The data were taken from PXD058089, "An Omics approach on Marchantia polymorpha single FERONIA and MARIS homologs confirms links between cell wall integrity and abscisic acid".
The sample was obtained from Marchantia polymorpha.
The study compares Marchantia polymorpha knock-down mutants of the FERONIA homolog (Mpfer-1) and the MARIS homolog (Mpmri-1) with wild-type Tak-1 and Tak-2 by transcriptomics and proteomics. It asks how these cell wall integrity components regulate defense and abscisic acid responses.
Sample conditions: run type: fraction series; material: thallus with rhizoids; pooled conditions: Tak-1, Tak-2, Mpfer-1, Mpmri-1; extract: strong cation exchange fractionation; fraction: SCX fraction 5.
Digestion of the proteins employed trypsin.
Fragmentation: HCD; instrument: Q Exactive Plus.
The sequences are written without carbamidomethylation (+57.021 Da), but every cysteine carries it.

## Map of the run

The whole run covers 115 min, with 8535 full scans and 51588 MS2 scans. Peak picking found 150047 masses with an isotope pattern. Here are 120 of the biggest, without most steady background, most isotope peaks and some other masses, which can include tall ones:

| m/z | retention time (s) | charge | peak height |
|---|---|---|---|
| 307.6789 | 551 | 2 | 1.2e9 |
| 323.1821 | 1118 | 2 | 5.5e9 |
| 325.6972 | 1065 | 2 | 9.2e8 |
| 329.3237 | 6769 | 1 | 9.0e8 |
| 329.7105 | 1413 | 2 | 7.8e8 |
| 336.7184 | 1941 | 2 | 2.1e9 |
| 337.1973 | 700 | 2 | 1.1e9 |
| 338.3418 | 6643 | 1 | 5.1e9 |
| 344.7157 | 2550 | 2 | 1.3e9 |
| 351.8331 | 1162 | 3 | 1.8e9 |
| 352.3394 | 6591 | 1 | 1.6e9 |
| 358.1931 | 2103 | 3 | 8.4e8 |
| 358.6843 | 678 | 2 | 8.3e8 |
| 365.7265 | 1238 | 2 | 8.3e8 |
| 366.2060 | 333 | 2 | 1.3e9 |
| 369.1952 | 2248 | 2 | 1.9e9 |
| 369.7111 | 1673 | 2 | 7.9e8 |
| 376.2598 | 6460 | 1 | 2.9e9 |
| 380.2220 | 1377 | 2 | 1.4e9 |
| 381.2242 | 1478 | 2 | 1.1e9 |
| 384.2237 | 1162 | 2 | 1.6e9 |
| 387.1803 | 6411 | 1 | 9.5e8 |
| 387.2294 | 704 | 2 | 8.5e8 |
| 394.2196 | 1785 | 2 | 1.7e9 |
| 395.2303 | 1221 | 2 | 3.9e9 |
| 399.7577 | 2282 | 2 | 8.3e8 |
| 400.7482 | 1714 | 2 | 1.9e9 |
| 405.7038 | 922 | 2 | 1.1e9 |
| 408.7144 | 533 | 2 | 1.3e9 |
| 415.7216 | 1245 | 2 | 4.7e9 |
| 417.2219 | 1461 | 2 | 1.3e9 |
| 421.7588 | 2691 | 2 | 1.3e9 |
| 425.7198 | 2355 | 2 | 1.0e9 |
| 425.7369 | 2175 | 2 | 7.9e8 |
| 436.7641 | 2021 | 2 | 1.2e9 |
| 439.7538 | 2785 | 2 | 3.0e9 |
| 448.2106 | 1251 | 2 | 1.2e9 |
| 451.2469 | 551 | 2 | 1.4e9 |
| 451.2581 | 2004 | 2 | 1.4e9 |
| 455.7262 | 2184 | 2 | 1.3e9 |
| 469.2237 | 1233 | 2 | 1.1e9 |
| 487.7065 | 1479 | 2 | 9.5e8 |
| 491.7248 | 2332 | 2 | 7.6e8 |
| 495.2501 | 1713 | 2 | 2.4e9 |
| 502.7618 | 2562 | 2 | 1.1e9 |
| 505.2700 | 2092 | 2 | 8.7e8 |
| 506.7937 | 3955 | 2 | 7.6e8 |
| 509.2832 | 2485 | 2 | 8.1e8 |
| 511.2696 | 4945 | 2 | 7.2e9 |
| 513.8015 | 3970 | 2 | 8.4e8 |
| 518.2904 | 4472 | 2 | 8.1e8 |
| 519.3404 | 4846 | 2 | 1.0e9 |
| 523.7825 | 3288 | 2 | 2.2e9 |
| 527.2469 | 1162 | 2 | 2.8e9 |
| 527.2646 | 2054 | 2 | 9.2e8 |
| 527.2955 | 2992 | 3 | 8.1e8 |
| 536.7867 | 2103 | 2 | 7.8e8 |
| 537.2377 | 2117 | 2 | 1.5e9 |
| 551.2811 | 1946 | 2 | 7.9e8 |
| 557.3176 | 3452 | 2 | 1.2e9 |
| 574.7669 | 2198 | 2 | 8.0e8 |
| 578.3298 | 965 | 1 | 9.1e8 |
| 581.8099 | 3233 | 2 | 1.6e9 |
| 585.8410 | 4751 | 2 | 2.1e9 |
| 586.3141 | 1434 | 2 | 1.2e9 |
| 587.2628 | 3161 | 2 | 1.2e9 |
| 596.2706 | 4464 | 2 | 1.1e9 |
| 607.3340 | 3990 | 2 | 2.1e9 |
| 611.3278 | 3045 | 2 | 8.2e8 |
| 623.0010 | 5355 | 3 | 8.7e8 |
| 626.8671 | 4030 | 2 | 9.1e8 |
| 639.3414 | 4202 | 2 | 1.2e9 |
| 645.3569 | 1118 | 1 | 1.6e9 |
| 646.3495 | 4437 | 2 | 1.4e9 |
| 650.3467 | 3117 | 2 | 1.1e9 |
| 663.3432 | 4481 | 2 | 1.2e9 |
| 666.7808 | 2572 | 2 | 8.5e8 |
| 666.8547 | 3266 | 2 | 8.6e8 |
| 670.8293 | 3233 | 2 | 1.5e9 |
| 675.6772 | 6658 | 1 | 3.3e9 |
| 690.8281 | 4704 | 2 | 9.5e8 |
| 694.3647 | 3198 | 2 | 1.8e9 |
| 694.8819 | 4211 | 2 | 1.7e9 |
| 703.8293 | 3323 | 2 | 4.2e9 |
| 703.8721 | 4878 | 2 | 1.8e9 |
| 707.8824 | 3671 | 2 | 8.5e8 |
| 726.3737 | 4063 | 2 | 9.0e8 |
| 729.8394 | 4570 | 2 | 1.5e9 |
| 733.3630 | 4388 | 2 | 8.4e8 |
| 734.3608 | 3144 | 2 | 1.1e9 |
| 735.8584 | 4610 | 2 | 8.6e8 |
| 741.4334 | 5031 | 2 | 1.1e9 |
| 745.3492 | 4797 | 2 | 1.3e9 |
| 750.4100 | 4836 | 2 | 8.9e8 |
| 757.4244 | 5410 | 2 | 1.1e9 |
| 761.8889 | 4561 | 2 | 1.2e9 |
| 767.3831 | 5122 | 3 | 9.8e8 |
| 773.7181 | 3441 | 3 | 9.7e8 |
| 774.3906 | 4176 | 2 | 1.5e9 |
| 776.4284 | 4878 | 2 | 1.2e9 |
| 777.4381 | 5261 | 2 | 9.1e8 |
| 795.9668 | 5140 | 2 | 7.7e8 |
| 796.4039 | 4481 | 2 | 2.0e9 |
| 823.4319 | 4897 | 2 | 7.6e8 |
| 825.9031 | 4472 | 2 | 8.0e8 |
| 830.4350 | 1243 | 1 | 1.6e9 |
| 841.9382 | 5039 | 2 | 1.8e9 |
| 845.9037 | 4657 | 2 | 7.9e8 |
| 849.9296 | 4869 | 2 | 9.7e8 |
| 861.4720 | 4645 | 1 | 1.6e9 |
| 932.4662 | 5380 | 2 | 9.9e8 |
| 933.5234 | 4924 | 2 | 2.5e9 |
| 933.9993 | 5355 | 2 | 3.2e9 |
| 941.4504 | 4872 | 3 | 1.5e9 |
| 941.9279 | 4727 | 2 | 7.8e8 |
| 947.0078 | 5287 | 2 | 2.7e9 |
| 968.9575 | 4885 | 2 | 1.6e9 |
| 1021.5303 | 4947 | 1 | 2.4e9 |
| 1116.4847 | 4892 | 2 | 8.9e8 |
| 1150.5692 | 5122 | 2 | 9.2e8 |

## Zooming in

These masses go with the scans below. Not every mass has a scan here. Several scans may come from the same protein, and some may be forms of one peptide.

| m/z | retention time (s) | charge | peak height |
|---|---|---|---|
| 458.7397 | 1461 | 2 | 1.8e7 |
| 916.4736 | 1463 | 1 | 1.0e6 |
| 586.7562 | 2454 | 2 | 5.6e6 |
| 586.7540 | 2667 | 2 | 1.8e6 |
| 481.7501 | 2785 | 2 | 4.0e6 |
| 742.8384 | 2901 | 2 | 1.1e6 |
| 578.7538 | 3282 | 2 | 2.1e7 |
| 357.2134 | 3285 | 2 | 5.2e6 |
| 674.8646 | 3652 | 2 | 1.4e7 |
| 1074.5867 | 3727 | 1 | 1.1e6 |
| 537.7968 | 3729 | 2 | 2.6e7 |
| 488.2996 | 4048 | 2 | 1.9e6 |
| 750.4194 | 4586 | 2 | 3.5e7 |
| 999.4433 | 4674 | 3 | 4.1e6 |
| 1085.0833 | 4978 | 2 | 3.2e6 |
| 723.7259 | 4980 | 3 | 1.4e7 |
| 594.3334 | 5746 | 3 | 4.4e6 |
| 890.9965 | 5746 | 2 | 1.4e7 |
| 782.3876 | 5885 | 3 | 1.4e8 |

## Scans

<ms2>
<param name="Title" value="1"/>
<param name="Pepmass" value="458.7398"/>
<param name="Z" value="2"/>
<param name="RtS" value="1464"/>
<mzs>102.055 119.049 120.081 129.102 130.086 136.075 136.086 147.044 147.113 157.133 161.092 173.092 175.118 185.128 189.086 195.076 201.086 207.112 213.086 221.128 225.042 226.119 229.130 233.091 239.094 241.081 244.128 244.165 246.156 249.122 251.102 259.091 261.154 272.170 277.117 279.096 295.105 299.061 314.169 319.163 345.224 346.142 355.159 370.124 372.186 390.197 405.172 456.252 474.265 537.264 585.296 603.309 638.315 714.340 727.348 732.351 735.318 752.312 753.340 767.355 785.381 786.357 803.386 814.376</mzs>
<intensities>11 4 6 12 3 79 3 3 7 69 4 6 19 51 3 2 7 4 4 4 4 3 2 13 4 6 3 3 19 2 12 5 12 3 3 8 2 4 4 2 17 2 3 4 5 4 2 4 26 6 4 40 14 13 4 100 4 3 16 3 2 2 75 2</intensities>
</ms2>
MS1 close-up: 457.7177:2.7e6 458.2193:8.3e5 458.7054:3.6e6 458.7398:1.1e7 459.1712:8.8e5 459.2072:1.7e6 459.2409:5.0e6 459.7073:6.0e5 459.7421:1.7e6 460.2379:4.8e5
Peptide: LAEEEVAR
How sure: secure
Source protein: OTU domain-containing protein (AXG93_2318s1250, A0A176VN84)
Ion assignments: 102.055 = Imm-E; 157.133 = a2; 173.092 = internal-AE-CO; 175.118 = y1; 185.128 = b2; 201.086 = internal-AE; 229.130 = y2-NH3; 241.081 = internal-EE-H2O; 246.156 = y2; 259.091 = internal-EE; 314.169 = b3; 345.224 = y3; 456.252 = y4-H2O; 474.265 = y4; 585.296 = y5-H2O; 603.309 = y5; 714.340 = y6-H2O; 732.351 = y6; 785.381 = y7-H2O; 786.357 = y7-NH3; 803.386 = y7

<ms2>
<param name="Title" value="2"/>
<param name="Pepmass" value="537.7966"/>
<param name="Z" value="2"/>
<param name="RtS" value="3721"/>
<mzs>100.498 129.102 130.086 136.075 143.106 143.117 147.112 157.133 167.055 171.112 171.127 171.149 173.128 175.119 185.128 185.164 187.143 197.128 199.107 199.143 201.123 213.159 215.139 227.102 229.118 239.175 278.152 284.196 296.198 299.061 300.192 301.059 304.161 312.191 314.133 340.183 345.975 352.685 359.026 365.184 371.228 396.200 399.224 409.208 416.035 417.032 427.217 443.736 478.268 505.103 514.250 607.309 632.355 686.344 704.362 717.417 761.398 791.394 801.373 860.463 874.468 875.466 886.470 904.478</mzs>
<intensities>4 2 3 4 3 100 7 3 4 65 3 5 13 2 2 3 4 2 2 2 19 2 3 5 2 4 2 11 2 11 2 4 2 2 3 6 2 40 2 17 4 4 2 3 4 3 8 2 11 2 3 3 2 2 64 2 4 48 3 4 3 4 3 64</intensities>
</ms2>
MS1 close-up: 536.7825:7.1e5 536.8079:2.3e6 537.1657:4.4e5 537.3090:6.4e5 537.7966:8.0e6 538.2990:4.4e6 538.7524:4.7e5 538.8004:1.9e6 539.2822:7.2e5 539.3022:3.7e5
Peptide: AVLSPEISMK
How sure: secure
Source protein: Homoserine kinase (Mp_6g06640, A0AAF6BP83)
Ion assignments: 129.102 = y1-H2O; 130.086 = y1-NH3; 143.117 = a2; 147.112 = y1; 171.112 = b2; 173.128 = internal-LS-CO; 185.164 = internal-VL-CO; 199.107 = internal-PE-CO; 201.123 = internal-LS; 213.159 = internal-VL; 227.102 = internal-PE; 278.152 = y2; 284.196 = b3; 300.192 = internal-VLS; 304.161 = y5²⁺; 314.133 = internal-SPE; 340.183 = internal-PEI; 352.685 = y6²⁺; 365.184 = y3; 371.228 = b4; 396.200 = y7²⁺; 427.217 = internal-LSPE; 443.736 = y8-H2O²⁺; 478.268 = y4; 607.309 = y5; 704.362 = y6; 791.394 = y7; 886.470 = y8-H2O; 904.478 = y8

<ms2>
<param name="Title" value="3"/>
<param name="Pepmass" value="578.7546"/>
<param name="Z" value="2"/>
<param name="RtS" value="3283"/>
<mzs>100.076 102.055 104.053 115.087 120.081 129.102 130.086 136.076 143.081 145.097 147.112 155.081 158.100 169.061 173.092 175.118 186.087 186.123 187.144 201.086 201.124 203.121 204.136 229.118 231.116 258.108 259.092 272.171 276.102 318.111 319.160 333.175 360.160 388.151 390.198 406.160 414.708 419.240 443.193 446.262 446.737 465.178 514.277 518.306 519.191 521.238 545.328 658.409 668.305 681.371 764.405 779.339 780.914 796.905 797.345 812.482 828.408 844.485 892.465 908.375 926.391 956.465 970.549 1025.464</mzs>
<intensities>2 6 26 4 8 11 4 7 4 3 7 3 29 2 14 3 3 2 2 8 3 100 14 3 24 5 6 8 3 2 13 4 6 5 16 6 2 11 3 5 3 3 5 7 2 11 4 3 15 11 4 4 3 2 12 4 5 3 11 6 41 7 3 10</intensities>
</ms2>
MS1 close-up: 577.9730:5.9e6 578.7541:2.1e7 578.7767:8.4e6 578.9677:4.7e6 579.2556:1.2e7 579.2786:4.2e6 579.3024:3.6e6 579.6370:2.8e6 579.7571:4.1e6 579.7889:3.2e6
Peptide: MVEEFMADGK
How sure: secure
Source protein: Homoserine kinase (Mp_6g06640, A0AAF6BP83)
Ion assignments: 102.055 = Imm-E; 104.053 = Imm-M; 120.081 = Imm-F; 129.102 = y1-H2O; 130.086 = y1-NH3; 147.112 = y1; 186.123 = y2-H2O; 201.124 = internal-VE-CO; 203.121 = a2; 204.136 = y2; 229.118 = internal-VE; 231.116 = b2; 259.092 = internal-EE; 318.111 = internal-MAD; 319.160 = y3; 360.160 = b3; 388.151 = internal-EEF-H2O; 390.198 = y4; 406.160 = internal-EEF; 465.178 = internal-FMAD; 521.238 = y5; 668.305 = y6; 779.339 = y7-H2O; 797.345 = y7; 908.375 = y8-H2O; 926.391 = y8; 1025.464 = y9

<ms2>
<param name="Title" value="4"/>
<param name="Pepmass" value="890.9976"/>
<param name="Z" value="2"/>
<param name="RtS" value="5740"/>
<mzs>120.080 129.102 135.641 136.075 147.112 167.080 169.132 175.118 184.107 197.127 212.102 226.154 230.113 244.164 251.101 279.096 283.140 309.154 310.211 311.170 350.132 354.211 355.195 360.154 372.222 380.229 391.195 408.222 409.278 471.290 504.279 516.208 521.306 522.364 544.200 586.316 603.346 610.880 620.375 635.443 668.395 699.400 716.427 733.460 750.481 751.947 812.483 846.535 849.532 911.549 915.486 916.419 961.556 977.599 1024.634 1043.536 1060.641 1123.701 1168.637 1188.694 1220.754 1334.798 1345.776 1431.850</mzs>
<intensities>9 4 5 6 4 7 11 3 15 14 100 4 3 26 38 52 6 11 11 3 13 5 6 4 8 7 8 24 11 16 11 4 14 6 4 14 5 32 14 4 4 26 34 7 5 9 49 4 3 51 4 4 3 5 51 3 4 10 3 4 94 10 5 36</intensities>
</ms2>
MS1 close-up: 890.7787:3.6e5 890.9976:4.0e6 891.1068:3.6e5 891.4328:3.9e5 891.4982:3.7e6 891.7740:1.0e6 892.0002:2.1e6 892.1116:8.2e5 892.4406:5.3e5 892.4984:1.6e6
Peptide: DYAPNPVLVIIDVQPK
How sure: secure
Source protein: MPN domain-containing protein (AXG93_2930s1010, A0A176VQB3)
Ion assignments: 129.102 = y1-H2O; 136.075 = Imm-Y; 147.112 = y1; 169.132 = internal-PV-CO; 184.107 = internal-PN-CO; 197.127 = internal-PV; 212.102 = internal-PN; 226.154 = y2-H2O; 244.164 = y2; 251.101 = a2; 279.096 = b2; 283.140 = internal-APN; 309.154 = internal-PNP; 310.211 = internal-PVL; 311.170 = internal-NPV; 350.132 = b3; 354.211 = y3-H2O; 355.195 = y3-NH3; 372.222 = y3; 408.222 = internal-PNPV; 409.278 = internal-PVLV; 471.290 = y4; 521.306 = internal-PNPVL; 522.364 = internal-PVLVI; 544.200 = b5-NH3; 586.316 = y5; 610.880 = y11²⁺; 620.375 = internal-PNPVLV; 635.443 = internal-PVLVII; 699.400 = y6; 716.427 = y13²⁺; 751.947 = y14²⁺; 812.483 = y7; 911.549 = y8; 1024.634 = y9; 1123.701 = y10; 1220.754 = y11; 1334.798 = y12; 1431.850 = y13

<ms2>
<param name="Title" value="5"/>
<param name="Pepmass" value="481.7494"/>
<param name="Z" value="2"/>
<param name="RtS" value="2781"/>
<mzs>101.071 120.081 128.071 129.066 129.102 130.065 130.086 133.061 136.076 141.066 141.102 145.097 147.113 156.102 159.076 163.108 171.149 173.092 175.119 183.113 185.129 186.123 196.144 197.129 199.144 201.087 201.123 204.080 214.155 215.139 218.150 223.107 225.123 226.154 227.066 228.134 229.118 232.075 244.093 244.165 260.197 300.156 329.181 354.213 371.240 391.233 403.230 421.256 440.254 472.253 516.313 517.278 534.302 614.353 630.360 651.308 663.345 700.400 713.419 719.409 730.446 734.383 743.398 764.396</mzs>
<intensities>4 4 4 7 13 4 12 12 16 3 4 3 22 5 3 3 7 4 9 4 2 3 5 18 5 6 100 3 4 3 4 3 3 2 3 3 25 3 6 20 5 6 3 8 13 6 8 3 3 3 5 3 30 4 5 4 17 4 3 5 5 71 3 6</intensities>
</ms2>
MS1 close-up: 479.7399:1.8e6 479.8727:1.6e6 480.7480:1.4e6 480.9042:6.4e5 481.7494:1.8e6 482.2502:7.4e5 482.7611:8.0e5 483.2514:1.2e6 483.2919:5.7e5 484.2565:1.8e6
Peptide: DIAEYPVR
How sure: secure
Source protein: Tyrosine decarboxylase (AXG93_4193s1120, A0A176W5A8)
Ion assignments: 136.076 = Imm-Y; 173.092 = internal-AE-CO; 175.119 = y1; 185.129 = internal-IA; 197.129 = internal-PV; 201.087 = internal-AE; 201.123 = a2; 229.118 = b2; 300.156 = b3; 354.213 = y3-NH3; 371.240 = y3; 517.278 = y4-NH3; 534.302 = y4; 663.345 = y5; 734.383 = y6

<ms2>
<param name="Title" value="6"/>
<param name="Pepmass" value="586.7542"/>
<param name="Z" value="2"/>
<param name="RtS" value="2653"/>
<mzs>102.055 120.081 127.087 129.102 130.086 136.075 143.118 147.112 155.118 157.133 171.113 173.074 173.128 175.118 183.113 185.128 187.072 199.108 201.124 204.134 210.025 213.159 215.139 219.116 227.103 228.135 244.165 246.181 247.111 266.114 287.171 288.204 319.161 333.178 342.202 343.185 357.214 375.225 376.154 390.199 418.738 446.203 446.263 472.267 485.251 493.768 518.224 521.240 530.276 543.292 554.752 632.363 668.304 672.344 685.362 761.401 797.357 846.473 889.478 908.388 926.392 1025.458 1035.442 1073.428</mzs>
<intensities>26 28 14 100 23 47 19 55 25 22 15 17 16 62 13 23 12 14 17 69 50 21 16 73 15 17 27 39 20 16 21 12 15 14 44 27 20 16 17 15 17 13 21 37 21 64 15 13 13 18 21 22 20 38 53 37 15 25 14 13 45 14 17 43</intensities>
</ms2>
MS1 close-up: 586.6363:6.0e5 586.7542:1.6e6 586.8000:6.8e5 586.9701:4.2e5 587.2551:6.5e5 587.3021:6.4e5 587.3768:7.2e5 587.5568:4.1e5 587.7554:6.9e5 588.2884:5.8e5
Against scan 3, this peptide measures about 16.00 Da heavier. Recurring here: scan 3's y2, y3, y4, y5, y6, y7, y8 and y9. Moved by the same mass: that scan's b2 to 247.111, b3 to 376.154.
Peptide: M(+15.99)VEEFMADGK
How sure: secure
Source protein: Homoserine kinase (Mp_6g06640, A0AAF6BP83)
Ion assignments: 102.055 = Imm-E; 120.081 = Imm-F; 129.102 = y1-H2O; 130.086 = y1-NH3; 147.112 = y1; 183.113 = b2-CH4SO; 204.134 = y2; 219.116 = a2; 247.111 = b2; 319.161 = y3; 376.154 = b3; 390.199 = y4; 521.240 = y5; 554.752 = p-CH4SO²⁺; 668.304 = y6; 797.357 = y7; 908.388 = y8-H2O; 926.392 = y8; 1025.458 = y9

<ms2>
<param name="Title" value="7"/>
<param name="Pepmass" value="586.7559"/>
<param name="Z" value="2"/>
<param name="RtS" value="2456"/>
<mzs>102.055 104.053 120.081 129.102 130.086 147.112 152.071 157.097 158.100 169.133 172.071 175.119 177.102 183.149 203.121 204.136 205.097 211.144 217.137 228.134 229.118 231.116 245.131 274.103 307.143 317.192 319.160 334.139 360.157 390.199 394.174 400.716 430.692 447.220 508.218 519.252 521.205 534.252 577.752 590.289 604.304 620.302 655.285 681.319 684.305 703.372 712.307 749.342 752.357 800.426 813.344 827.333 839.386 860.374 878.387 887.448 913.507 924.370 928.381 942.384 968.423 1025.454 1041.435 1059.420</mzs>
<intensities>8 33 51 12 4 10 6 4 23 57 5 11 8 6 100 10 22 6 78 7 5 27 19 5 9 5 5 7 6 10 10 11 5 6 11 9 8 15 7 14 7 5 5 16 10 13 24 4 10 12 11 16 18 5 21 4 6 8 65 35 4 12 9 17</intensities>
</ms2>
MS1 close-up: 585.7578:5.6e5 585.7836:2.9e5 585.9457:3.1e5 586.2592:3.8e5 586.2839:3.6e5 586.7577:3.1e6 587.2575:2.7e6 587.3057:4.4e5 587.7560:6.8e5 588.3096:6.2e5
The same precursor as scan 6, but 3 min earlier. A modification may sit on another residue here, which would move the fragments between the two sites. Shared peaks include that scan's y1, y2, y3 and y4.
Peptide: MVEEFM(+15.99)ADGK
How sure: probable
Source protein: Homoserine kinase (Mp_6g06640, A0AAF6BP83)
Ion assignments: 102.055 = Imm-E; 104.053 = Imm-M; 120.081 = Imm-F; 129.102 = y1-H2O; 130.086 = y1-NH3; 147.112 = y1; 203.121 = a2; 204.136 = y2; 231.116 = b2; 319.160 = y3; 334.139 = y6-NH3²⁺; 360.157 = b3; 390.199 = y4; 577.752 = p-H2O²⁺; 620.302 = y6-CH4SO; 684.305 = y6; 749.342 = y7-CH4SO; 813.344 = y7; 878.387 = y8-CH4SO; 924.370 = y8-H2O; 942.384 = y8

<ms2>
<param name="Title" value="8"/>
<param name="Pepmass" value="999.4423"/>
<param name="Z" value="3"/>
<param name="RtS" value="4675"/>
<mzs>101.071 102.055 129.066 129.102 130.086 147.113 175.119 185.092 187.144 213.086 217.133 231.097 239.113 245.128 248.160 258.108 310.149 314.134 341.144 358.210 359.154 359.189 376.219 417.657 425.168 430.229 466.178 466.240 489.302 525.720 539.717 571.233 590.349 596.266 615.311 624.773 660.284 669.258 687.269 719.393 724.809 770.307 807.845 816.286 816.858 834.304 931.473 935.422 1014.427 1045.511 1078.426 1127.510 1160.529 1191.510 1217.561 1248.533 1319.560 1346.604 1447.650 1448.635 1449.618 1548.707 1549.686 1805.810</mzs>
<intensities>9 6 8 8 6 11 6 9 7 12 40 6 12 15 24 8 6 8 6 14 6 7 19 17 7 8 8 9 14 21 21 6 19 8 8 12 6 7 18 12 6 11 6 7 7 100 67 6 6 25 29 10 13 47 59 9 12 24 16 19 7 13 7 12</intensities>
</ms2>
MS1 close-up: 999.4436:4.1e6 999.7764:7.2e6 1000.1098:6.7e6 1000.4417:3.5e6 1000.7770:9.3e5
Peptide: THADDFM(+15.99)PFIGAETTEGDNPDETLQTK
How sure: secure
Source protein: OTU domain-containing protein (AXG93_2318s1250, A0A176VN84)
Ion assignments: 101.071 = Imm-Q; 102.055 = Imm-E; 129.066 = internal-GA; 129.102 = y1-H2O; 130.086 = y1-NH3; 147.113 = y1; 185.092 = internal-PD-CO; 213.086 = internal-PD; 217.133 = internal-PF-CO; 231.097 = internal-ET; 239.113 = b2; 245.128 = internal-PF; 248.160 = y2; 258.108 = internal-GAE; 310.149 = b3; 358.210 = y3-H2O; 359.154 = internal-GAET; 359.189 = y3-NH3; 376.219 = y3; 417.657 = b7²⁺; 466.178 = b8²⁺; 466.240 = y8²⁺; 489.302 = y4; 539.717 = b9²⁺; 590.349 = y5; 596.266 = b10²⁺; 615.311 = internal-PFIGAE; 624.773 = b11²⁺; 660.284 = b12²⁺; 669.258 = b6-H2O; 687.269 = b6; 719.393 = y6; 724.809 = b13²⁺; 770.307 = b7-CH4SO; 816.286 = b7-H2O; 816.858 = b15-H2O²⁺; 834.304 = b7; 931.473 = y8; 1014.427 = b9-CH4SO; 1045.511 = y9; 1078.426 = b9; 1127.510 = b10-CH4SO; 1160.529 = y10; 1191.510 = b10; 1217.561 = y11; 1248.533 = b11; 1319.560 = b12; 1346.604 = y12; 1447.650 = y13; 1548.707 = y14; 1805.810 = y17

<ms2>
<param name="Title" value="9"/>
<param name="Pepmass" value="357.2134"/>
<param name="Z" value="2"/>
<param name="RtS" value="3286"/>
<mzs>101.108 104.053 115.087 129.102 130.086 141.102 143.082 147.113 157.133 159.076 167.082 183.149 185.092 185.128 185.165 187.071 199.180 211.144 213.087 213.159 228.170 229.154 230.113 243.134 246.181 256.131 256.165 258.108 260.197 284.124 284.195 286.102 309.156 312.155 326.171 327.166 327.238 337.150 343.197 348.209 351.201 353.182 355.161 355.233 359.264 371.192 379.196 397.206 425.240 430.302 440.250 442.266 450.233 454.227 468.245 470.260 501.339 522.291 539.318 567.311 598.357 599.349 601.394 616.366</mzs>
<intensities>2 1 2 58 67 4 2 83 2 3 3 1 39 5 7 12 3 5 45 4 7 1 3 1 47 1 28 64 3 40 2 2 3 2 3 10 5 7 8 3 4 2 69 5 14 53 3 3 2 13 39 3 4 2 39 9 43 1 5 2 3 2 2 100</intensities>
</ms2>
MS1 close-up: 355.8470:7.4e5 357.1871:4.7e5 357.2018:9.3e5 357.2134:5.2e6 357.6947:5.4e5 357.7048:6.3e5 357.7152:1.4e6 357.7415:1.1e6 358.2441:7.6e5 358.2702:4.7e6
Peptide: PDALGLK
How sure: favoured
Close rivals: DPALGLK - outside chance
Two adjacent residues could be the other way round.
Ion assignments (first sequence): 101.108 = Imm-K; 129.102 = y1-H2O; 130.086 = y1-NH3; 147.113 = y1; 157.133 = internal-AL-CO; 159.076 = internal-DA-CO; 185.092 = a2; 185.128 = internal-AL; 187.071 = internal-DA; 213.087 = b2; 256.131 = a3; 260.197 = y2; 284.124 = b3; 284.195 = internal-LGL; 348.209 = p-H2O²⁺; 355.233 = internal-ALGL; 379.196 = b4-H2O; 397.206 = b4; 430.302 = y4; 454.227 = b5; 501.339 = y5; 539.318 = a6; 567.311 = b6; 598.357 = y6-H2O; 616.366 = y6

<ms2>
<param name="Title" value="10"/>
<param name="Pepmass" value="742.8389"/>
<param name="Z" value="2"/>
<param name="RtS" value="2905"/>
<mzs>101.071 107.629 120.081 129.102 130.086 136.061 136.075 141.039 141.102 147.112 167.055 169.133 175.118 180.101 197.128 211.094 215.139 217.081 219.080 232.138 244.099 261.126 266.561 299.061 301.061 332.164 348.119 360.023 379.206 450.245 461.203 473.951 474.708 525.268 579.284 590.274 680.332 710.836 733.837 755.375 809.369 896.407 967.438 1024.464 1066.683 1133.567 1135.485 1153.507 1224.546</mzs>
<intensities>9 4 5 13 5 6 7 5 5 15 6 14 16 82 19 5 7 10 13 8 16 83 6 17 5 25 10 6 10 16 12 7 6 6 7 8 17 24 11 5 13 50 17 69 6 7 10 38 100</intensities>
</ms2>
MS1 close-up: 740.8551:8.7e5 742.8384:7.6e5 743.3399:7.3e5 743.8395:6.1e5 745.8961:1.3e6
Peptide: LM(+15.99)AEGASETEAFGR
How sure: secure
Source protein: Tyrosine decarboxylase (AXG93_4193s1120, A0A176W5A8)
Ion assignments: 120.081 = Imm-F; 175.118 = y1; 197.128 = b2-CH4SO; 217.081 = internal-SE; 219.080 = internal-M(+15.99)A; 232.138 = y2; 261.126 = b2; 332.164 = b3; 348.119 = internal-M(+15.99)AE; 379.206 = y3; 450.245 = y4; 461.203 = b4; 525.268 = b6-CH4SO; 579.284 = y5; 680.332 = y6; 710.836 = p-CH4SO²⁺; 733.837 = p-H2O²⁺; 809.369 = y7; 896.407 = y8; 967.438 = y9; 1024.464 = y10; 1135.485 = y11-H2O; 1153.507 = y11; 1224.546 = y12

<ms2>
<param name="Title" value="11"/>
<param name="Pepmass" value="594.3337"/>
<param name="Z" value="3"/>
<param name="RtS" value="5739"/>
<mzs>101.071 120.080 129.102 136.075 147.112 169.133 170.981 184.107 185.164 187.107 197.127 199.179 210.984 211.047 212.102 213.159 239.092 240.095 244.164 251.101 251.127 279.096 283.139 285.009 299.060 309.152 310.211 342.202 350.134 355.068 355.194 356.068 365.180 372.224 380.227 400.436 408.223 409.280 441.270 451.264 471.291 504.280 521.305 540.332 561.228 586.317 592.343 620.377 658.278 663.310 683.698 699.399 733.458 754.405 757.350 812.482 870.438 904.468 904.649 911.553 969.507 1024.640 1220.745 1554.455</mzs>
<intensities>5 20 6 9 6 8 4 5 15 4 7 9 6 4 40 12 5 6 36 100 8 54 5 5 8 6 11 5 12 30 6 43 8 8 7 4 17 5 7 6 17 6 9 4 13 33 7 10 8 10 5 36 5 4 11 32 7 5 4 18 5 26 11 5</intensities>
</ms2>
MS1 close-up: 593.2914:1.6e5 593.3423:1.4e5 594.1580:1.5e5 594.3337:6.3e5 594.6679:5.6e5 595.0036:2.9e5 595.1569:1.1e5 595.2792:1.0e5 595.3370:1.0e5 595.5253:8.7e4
The same neutral mass as scan 4, in a different charge state and at about the same time. Shared peaks include scan 4's y3, y4, y5, y6, y7, y8, y9 and y11.
Peptide: DYAPNPVLVIIDVQPK
How sure: secure
Source protein: MPN domain-containing protein (AXG93_2930s1010, A0A176VQB3)
Ion assignments: 101.071 = Imm-Q; 129.102 = y1-H2O; 136.075 = Imm-Y; 147.112 = y1; 169.133 = internal-PV-CO; 184.107 = internal-PN-CO; 185.164 = internal-VL-CO; 197.127 = internal-PV; 212.102 = internal-PN; 213.159 = internal-VL; 244.164 = y2; 251.101 = a2; 279.096 = b2; 283.139 = internal-APN; 309.152 = internal-PNP; 310.211 = internal-PVL; 342.202 = internal-IID; 350.134 = b3; 355.194 = y3-NH3; 372.224 = y3; 408.223 = internal-PNPV; 409.280 = internal-PVLV; 441.270 = internal-VIID; 471.291 = y4; 521.305 = internal-PNPVL; 561.228 = b5; 586.317 = y5; 620.377 = internal-PNPVLV; 658.278 = b6; 699.399 = y6; 757.350 = b7; 812.482 = y7; 870.438 = b8; 911.553 = y8; 969.507 = b9; 1024.640 = y9; 1220.745 = y11

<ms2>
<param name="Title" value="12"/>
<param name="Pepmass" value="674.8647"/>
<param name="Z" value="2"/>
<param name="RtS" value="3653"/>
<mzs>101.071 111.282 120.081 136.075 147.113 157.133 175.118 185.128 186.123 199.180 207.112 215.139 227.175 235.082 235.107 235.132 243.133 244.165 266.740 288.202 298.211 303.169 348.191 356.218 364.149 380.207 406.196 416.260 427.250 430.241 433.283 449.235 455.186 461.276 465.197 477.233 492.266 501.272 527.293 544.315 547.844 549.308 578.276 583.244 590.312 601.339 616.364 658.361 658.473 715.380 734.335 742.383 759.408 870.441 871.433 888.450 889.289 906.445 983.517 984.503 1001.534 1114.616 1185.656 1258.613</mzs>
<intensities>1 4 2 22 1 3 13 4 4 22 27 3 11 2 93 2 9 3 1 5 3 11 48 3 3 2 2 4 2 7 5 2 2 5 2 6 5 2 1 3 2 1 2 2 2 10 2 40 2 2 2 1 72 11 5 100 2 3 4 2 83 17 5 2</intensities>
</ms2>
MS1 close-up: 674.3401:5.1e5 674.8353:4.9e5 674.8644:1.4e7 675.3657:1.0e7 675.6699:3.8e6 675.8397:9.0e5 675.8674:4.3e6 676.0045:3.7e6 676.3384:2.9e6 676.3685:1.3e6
Peptide: YAIIETGGQQLR
How sure: secure
Source protein: Large ribosomal subunit protein bL21c (rpl21, P06387)
Ion assignments: 101.071 = Imm-Q; 136.075 = Imm-Y; 157.133 = internal-AI-CO; 175.118 = y1; 185.128 = internal-AI; 199.180 = internal-II-CO; 207.112 = a2; 215.139 = internal-IE-CO; 227.175 = internal-II; 235.107 = b2; 243.133 = internal-IE; 288.202 = y2; 298.211 = internal-AII; 348.191 = b3; 356.218 = internal-IIE; 380.207 = y7²⁺; 416.260 = y3; 427.250 = internal-AIIE; 433.283 = a4; 461.276 = b4; 492.266 = y9-H2O²⁺; 501.272 = y9²⁺; 527.293 = y4-NH3; 544.315 = y4; 590.312 = b5; 601.339 = y5; 658.361 = y6; 742.383 = y7-NH3; 759.408 = y7; 870.441 = y8-H2O; 888.450 = y8; 983.517 = y9-H2O; 984.503 = y9-NH3; 1001.534 = y9; 1114.616 = y10; 1185.656 = y11

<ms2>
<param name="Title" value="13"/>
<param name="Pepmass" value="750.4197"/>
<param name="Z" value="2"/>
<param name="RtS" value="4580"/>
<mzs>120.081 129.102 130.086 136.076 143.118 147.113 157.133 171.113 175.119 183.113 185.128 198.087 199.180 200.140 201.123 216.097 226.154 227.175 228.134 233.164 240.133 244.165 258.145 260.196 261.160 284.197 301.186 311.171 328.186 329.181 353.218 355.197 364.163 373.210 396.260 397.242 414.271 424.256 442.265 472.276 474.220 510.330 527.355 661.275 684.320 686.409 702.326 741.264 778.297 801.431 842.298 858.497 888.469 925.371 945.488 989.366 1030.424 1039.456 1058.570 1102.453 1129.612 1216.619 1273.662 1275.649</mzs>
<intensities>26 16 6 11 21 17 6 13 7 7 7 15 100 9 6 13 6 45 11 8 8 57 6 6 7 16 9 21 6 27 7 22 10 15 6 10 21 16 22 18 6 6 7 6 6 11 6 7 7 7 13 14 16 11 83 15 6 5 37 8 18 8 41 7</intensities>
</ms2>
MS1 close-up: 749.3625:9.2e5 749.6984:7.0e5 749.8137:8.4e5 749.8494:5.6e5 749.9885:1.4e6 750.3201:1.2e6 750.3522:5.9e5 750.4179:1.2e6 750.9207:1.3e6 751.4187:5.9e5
Peptide: LLGSALGSDTIVEPK
How sure: secure
Source protein: Homoserine kinase (Mp_6g06640, A0AAF6BP83)
Ion assignments: 129.102 = y1-H2O; 130.086 = y1-NH3; 143.118 = internal-LG-CO; 147.113 = y1; 157.133 = internal-AL-CO; 171.113 = internal-LG; 185.128 = internal-AL; 198.087 = internal-GSA-H2O; 199.180 = a2; 216.097 = internal-GSA; 226.154 = y2-H2O; 227.175 = b2; 240.133 = internal-LGS-H2O; 244.165 = y2; 258.145 = internal-LGS; 284.197 = b3; 329.181 = internal-LGSA; 353.218 = b4-H2O; 355.197 = y3-H2O; 373.210 = y3; 414.271 = a5; 424.256 = b5-H2O; 442.265 = b5; 472.276 = y4; 686.409 = y6; 801.431 = y7; 888.469 = y8; 945.488 = y9; 1058.570 = y10; 1129.612 = y11; 1273.662 = y13

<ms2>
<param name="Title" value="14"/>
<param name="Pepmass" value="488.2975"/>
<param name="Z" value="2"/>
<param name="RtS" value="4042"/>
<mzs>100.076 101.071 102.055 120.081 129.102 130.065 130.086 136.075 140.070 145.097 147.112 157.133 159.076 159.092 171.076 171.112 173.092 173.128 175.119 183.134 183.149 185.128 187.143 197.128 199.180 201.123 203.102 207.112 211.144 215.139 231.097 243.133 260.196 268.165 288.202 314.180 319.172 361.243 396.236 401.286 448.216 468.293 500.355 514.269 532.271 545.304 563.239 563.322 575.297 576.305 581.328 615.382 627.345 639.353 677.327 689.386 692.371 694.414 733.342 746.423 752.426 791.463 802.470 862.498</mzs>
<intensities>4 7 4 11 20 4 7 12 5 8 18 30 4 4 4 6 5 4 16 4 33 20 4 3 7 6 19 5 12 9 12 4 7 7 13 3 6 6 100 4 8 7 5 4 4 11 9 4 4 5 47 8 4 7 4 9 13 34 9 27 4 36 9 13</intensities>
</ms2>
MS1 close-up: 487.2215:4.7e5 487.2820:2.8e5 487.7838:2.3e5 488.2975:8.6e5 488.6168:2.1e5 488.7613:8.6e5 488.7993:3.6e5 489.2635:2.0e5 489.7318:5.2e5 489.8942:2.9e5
Peptide: LAPLGYTLK
How sure: secure
Source protein: OTU domain-containing protein (AXG93_2318s1250, A0A176VN84)
Ion assignments: 129.102 = y1-H2O; 130.086 = y1-NH3; 136.075 = Imm-Y; 147.112 = y1; 157.133 = a2; 171.112 = internal-LG; 183.149 = internal-PL-CO; 185.128 = b2; 187.143 = internal-TL-CO; 197.128 = internal-TL-H2O; 211.144 = internal-PL; 215.139 = internal-TL; 260.196 = y2; 268.165 = internal-PLG; 361.243 = y3; 396.236 = y7²⁺; 532.271 = internal-PLGYT; 563.322 = y5-H2O; 581.328 = y5; 694.414 = y6; 791.463 = y7; 862.498 = y8

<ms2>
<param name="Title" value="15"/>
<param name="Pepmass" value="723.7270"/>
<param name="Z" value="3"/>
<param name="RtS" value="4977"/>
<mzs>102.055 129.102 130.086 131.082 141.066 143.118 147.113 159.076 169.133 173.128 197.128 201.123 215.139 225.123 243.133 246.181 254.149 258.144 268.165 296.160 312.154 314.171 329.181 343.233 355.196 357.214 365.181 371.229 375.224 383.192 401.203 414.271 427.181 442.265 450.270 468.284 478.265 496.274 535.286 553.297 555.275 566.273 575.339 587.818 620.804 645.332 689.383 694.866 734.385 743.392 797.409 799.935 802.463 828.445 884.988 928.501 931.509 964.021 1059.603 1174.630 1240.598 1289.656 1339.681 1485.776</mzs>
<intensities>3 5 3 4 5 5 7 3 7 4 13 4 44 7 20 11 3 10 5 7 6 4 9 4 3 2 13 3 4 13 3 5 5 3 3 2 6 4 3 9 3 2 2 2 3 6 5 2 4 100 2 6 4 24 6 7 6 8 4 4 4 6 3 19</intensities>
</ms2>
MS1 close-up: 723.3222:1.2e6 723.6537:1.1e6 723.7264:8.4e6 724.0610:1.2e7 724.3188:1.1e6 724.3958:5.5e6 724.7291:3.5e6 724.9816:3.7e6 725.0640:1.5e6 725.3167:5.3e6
Peptide: ELASLGIPVDDKEINSIEVK
How sure: secure
Source protein: OTU domain-containing protein (AXG93_2318s1250, A0A176VN84)
Ion assignments: 102.055 = a1; 129.102 = y1-H2O; 130.086 = y1-NH3; 131.082 = internal-AS-CO; 141.066 = internal-AS-H2O; 147.113 = y1; 159.076 = internal-AS; 169.133 = internal-PV-CO; 173.128 = internal-SL-CO; 197.128 = internal-PV; 201.123 = internal-SL; 215.139 = a2; 225.123 = b2-H2O; 243.133 = b2; 246.181 = y2; 258.144 = internal-KE; 268.165 = internal-GIP; 296.160 = b3-H2O; 312.154 = internal-PVD; 314.171 = b3; 329.181 = internal-ASLG; 357.214 = y3-H2O; 371.229 = internal-KEI; 375.224 = y3; 383.192 = b4-H2O; 401.203 = b4; 427.181 = internal-PVDD; 496.274 = b5-H2O; 553.297 = b6-H2O; 555.275 = internal-PVDDK; 575.339 = y5; 587.818 = y10²⁺; 645.332 = y11²⁺; 689.383 = y6; 694.866 = y12²⁺; 734.385 = y13-H2O²⁺; 743.392 = y13²⁺; 799.935 = y14²⁺; 802.463 = y7; 828.445 = y15²⁺; 884.988 = y16²⁺; 928.501 = y17²⁺; 931.509 = y8; 964.021 = y18²⁺; 1059.603 = y9; 1174.630 = y10; 1289.656 = y11; 1485.776 = y13

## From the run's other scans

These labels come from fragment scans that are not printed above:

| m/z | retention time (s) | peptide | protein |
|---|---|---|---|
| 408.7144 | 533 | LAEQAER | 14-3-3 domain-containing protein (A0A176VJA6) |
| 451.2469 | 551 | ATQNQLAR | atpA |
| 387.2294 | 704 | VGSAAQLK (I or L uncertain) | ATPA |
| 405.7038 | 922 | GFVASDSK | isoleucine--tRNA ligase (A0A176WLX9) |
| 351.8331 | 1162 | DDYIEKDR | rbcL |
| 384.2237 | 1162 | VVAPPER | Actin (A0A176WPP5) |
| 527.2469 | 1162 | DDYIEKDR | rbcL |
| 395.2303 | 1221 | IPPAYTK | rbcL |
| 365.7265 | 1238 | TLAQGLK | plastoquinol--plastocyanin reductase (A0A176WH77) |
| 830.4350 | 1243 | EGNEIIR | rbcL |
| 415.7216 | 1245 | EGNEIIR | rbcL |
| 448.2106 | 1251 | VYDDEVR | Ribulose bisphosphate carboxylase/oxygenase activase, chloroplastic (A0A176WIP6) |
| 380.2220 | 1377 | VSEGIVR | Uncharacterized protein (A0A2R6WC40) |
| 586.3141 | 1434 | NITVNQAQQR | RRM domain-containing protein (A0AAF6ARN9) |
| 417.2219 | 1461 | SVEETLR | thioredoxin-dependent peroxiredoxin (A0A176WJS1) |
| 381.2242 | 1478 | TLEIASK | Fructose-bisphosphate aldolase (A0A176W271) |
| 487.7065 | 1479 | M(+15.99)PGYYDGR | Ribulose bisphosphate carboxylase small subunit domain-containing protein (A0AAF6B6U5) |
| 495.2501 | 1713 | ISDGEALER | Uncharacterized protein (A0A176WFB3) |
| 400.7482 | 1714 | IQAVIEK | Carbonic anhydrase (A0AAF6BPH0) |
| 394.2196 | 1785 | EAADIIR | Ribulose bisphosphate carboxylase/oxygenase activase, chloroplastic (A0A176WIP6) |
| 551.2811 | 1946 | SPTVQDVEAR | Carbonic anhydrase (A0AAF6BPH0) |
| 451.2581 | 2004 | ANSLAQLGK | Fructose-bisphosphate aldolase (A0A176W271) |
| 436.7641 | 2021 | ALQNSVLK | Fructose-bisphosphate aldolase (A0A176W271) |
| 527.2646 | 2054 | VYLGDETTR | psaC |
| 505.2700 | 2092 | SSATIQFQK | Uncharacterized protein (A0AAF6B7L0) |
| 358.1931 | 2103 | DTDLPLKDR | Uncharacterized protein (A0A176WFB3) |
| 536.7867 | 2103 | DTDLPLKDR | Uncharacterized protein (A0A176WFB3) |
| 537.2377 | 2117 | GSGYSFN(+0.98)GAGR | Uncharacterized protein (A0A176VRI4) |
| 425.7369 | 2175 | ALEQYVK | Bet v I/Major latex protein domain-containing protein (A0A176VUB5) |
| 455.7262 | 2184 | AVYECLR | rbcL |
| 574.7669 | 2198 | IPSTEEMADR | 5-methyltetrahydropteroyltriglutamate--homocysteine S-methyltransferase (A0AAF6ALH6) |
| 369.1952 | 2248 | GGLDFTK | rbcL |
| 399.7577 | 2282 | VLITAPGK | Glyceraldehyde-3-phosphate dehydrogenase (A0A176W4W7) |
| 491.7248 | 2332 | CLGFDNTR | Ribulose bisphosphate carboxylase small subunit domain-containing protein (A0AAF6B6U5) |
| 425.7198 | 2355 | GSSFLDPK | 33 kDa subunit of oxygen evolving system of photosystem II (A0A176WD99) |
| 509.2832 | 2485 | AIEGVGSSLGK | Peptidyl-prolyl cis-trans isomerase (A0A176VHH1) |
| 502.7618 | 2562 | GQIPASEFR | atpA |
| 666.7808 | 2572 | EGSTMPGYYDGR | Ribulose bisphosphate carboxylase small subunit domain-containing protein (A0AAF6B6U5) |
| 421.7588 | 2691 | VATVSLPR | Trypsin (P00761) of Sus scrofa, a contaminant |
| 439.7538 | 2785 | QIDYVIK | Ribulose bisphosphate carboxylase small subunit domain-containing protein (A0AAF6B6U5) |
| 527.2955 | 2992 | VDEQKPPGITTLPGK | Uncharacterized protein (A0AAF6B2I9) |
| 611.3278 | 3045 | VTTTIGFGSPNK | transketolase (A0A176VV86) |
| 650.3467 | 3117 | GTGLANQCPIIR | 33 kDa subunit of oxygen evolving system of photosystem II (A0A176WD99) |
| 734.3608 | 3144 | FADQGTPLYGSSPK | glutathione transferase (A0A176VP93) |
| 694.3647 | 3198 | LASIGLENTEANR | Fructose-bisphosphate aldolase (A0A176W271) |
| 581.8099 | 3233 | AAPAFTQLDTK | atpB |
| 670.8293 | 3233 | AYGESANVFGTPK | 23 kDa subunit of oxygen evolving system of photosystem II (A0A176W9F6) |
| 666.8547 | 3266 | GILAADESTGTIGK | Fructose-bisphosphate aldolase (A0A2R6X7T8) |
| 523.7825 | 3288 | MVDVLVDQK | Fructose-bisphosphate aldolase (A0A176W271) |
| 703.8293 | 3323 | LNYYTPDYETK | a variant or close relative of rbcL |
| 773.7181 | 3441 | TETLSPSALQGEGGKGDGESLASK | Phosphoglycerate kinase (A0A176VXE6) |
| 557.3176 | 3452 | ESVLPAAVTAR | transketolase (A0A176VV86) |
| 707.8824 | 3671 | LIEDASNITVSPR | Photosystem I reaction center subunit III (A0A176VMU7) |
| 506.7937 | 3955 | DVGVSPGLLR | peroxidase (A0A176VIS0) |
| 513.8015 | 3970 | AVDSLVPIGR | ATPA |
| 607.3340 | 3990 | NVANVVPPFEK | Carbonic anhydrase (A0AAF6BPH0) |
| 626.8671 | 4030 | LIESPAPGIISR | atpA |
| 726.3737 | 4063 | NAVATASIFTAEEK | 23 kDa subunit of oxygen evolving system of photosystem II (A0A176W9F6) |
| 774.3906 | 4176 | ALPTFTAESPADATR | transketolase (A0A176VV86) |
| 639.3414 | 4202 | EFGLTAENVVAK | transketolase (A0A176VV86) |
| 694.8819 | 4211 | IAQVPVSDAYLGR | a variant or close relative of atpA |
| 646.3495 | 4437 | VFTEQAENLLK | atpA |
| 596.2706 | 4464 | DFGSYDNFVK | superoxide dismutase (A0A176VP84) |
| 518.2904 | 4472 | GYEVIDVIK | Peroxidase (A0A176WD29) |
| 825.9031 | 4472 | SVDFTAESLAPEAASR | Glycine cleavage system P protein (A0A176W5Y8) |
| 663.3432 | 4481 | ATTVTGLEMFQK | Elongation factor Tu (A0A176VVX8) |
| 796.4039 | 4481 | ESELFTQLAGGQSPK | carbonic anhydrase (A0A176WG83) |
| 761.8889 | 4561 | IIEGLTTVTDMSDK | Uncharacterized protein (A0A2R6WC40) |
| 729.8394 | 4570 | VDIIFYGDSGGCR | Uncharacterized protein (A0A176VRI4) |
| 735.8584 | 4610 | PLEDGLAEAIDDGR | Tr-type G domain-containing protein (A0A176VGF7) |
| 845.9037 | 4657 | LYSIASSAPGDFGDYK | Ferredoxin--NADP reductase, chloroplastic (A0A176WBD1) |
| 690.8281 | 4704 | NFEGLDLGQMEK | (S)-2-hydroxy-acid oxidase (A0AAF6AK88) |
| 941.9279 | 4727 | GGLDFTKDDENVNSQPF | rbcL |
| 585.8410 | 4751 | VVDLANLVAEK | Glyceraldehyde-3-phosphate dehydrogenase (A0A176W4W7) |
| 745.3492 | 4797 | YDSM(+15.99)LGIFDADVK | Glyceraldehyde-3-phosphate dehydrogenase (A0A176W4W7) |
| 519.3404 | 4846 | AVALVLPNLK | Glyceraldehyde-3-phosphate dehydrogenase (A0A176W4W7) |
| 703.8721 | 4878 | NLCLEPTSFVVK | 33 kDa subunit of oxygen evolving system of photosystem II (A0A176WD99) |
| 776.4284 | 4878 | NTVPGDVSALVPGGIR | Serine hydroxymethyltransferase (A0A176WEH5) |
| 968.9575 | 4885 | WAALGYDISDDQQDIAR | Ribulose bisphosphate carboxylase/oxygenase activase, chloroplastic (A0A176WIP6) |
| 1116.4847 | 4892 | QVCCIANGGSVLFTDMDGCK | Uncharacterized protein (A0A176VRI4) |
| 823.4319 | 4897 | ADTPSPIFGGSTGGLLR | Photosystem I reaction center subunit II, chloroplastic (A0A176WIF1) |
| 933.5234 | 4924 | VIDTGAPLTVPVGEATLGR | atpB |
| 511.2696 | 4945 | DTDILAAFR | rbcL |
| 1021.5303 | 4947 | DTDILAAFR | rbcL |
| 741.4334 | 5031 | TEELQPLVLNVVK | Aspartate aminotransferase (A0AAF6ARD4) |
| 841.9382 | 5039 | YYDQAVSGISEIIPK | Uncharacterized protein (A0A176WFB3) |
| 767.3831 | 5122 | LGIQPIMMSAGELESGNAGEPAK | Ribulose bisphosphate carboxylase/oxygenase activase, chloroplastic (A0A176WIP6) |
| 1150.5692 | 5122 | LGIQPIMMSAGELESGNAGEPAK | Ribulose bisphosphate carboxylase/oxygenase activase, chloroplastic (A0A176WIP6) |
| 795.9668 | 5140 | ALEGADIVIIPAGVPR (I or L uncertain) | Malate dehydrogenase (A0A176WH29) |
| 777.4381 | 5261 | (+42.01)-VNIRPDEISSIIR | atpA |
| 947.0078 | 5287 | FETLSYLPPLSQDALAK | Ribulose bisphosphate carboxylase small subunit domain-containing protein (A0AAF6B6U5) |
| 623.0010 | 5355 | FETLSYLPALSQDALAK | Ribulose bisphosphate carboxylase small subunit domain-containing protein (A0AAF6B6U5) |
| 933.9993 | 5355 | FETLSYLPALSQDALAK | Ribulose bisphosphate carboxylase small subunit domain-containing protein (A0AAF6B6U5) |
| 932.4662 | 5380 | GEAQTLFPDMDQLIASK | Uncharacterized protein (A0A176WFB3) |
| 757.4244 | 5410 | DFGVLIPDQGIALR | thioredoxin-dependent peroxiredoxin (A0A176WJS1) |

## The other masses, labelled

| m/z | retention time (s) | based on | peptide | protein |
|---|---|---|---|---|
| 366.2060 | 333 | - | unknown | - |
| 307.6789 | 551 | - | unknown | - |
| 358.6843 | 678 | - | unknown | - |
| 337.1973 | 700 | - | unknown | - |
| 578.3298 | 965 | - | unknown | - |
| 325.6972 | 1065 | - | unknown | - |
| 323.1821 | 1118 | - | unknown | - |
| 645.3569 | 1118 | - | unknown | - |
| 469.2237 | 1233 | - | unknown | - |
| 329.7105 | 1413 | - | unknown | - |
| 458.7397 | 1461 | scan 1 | LAEEEVAR | OTU domain-containing protein (A0A176VN84) |
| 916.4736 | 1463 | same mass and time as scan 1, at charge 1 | LAEEEVAR | OTU domain-containing protein (A0A176VN84) |
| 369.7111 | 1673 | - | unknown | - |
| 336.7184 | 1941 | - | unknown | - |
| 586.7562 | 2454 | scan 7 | MVEEFM(+15.99)ADGK | Homoserine kinase (A0AAF6BP83) |
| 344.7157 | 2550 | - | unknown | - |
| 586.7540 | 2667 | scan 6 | M(+15.99)VEEFMADGK | Homoserine kinase (A0AAF6BP83) |
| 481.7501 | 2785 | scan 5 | DIAEYPVR | Tyrosine decarboxylase (A0A176W5A8) |
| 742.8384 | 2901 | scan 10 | LM(+15.99)AEGASETEAFGR | Tyrosine decarboxylase (A0A176W5A8) |
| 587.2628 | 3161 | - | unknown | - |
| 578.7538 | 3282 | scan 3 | MVEEFMADGK | Homoserine kinase (A0AAF6BP83) |
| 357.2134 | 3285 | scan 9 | PDALGLK (uncertain) | - |
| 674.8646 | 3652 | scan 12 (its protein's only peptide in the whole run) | YAIIETGGQQLR | rpl21 (rests on one peptide) |
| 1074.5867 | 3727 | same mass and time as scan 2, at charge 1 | AVLSPEISMK | Homoserine kinase (A0AAF6BP83) |
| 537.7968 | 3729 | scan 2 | AVLSPEISMK | Homoserine kinase (A0AAF6BP83) |
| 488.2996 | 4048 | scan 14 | LAPLGYTLK | OTU domain-containing protein (A0A176VN84) |
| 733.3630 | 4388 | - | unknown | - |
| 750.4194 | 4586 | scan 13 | LLGSALGSDTIVEPK | Homoserine kinase (A0AAF6BP83) |
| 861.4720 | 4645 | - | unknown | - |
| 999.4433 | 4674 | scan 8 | THADDFM(+15.99)PFIGAETTEGDNPDETLQTK | OTU domain-containing protein (A0A176VN84) |
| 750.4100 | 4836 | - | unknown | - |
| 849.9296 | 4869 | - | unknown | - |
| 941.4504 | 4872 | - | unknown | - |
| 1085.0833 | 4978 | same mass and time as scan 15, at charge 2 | ELASLGIPVDDKEINSIEVK | OTU domain-containing protein (A0A176VN84) |
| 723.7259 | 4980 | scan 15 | ELASLGIPVDDKEINSIEVK | OTU domain-containing protein (A0A176VN84) |
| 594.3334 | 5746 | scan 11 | DYAPNPVLVIIDVQPK | MPN domain-containing protein (A0A176VQB3) |
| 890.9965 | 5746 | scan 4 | DYAPNPVLVIIDVQPK | MPN domain-containing protein (A0A176VQB3) |
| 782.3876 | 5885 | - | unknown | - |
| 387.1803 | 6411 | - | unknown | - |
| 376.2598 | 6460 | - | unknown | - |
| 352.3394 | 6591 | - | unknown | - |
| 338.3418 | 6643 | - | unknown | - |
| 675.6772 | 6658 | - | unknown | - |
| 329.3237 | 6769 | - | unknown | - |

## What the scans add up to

- Scans 1, 8, 14 and 15: 4 peptides of OTU domain-containing protein (AXG93_2318s1250, A0A176VN84). These scans cover residues 71-78, 90-109, 170-178 and 219-245 of its 337 residues.
- Scans 2, 3, 6, 7 and 13: 3 peptides of Homoserine kinase (Mp_6g06640, A0AAF6BP83). These scans cover residues 289-298, 321-335 and 384-393 of its 416 residues.
- Scans 5 and 10: 2 peptides of Tyrosine decarboxylase (AXG93_4193s1120, A0A176W5A8). These scans cover residues 62-69 and 204-217 of its 523 residues.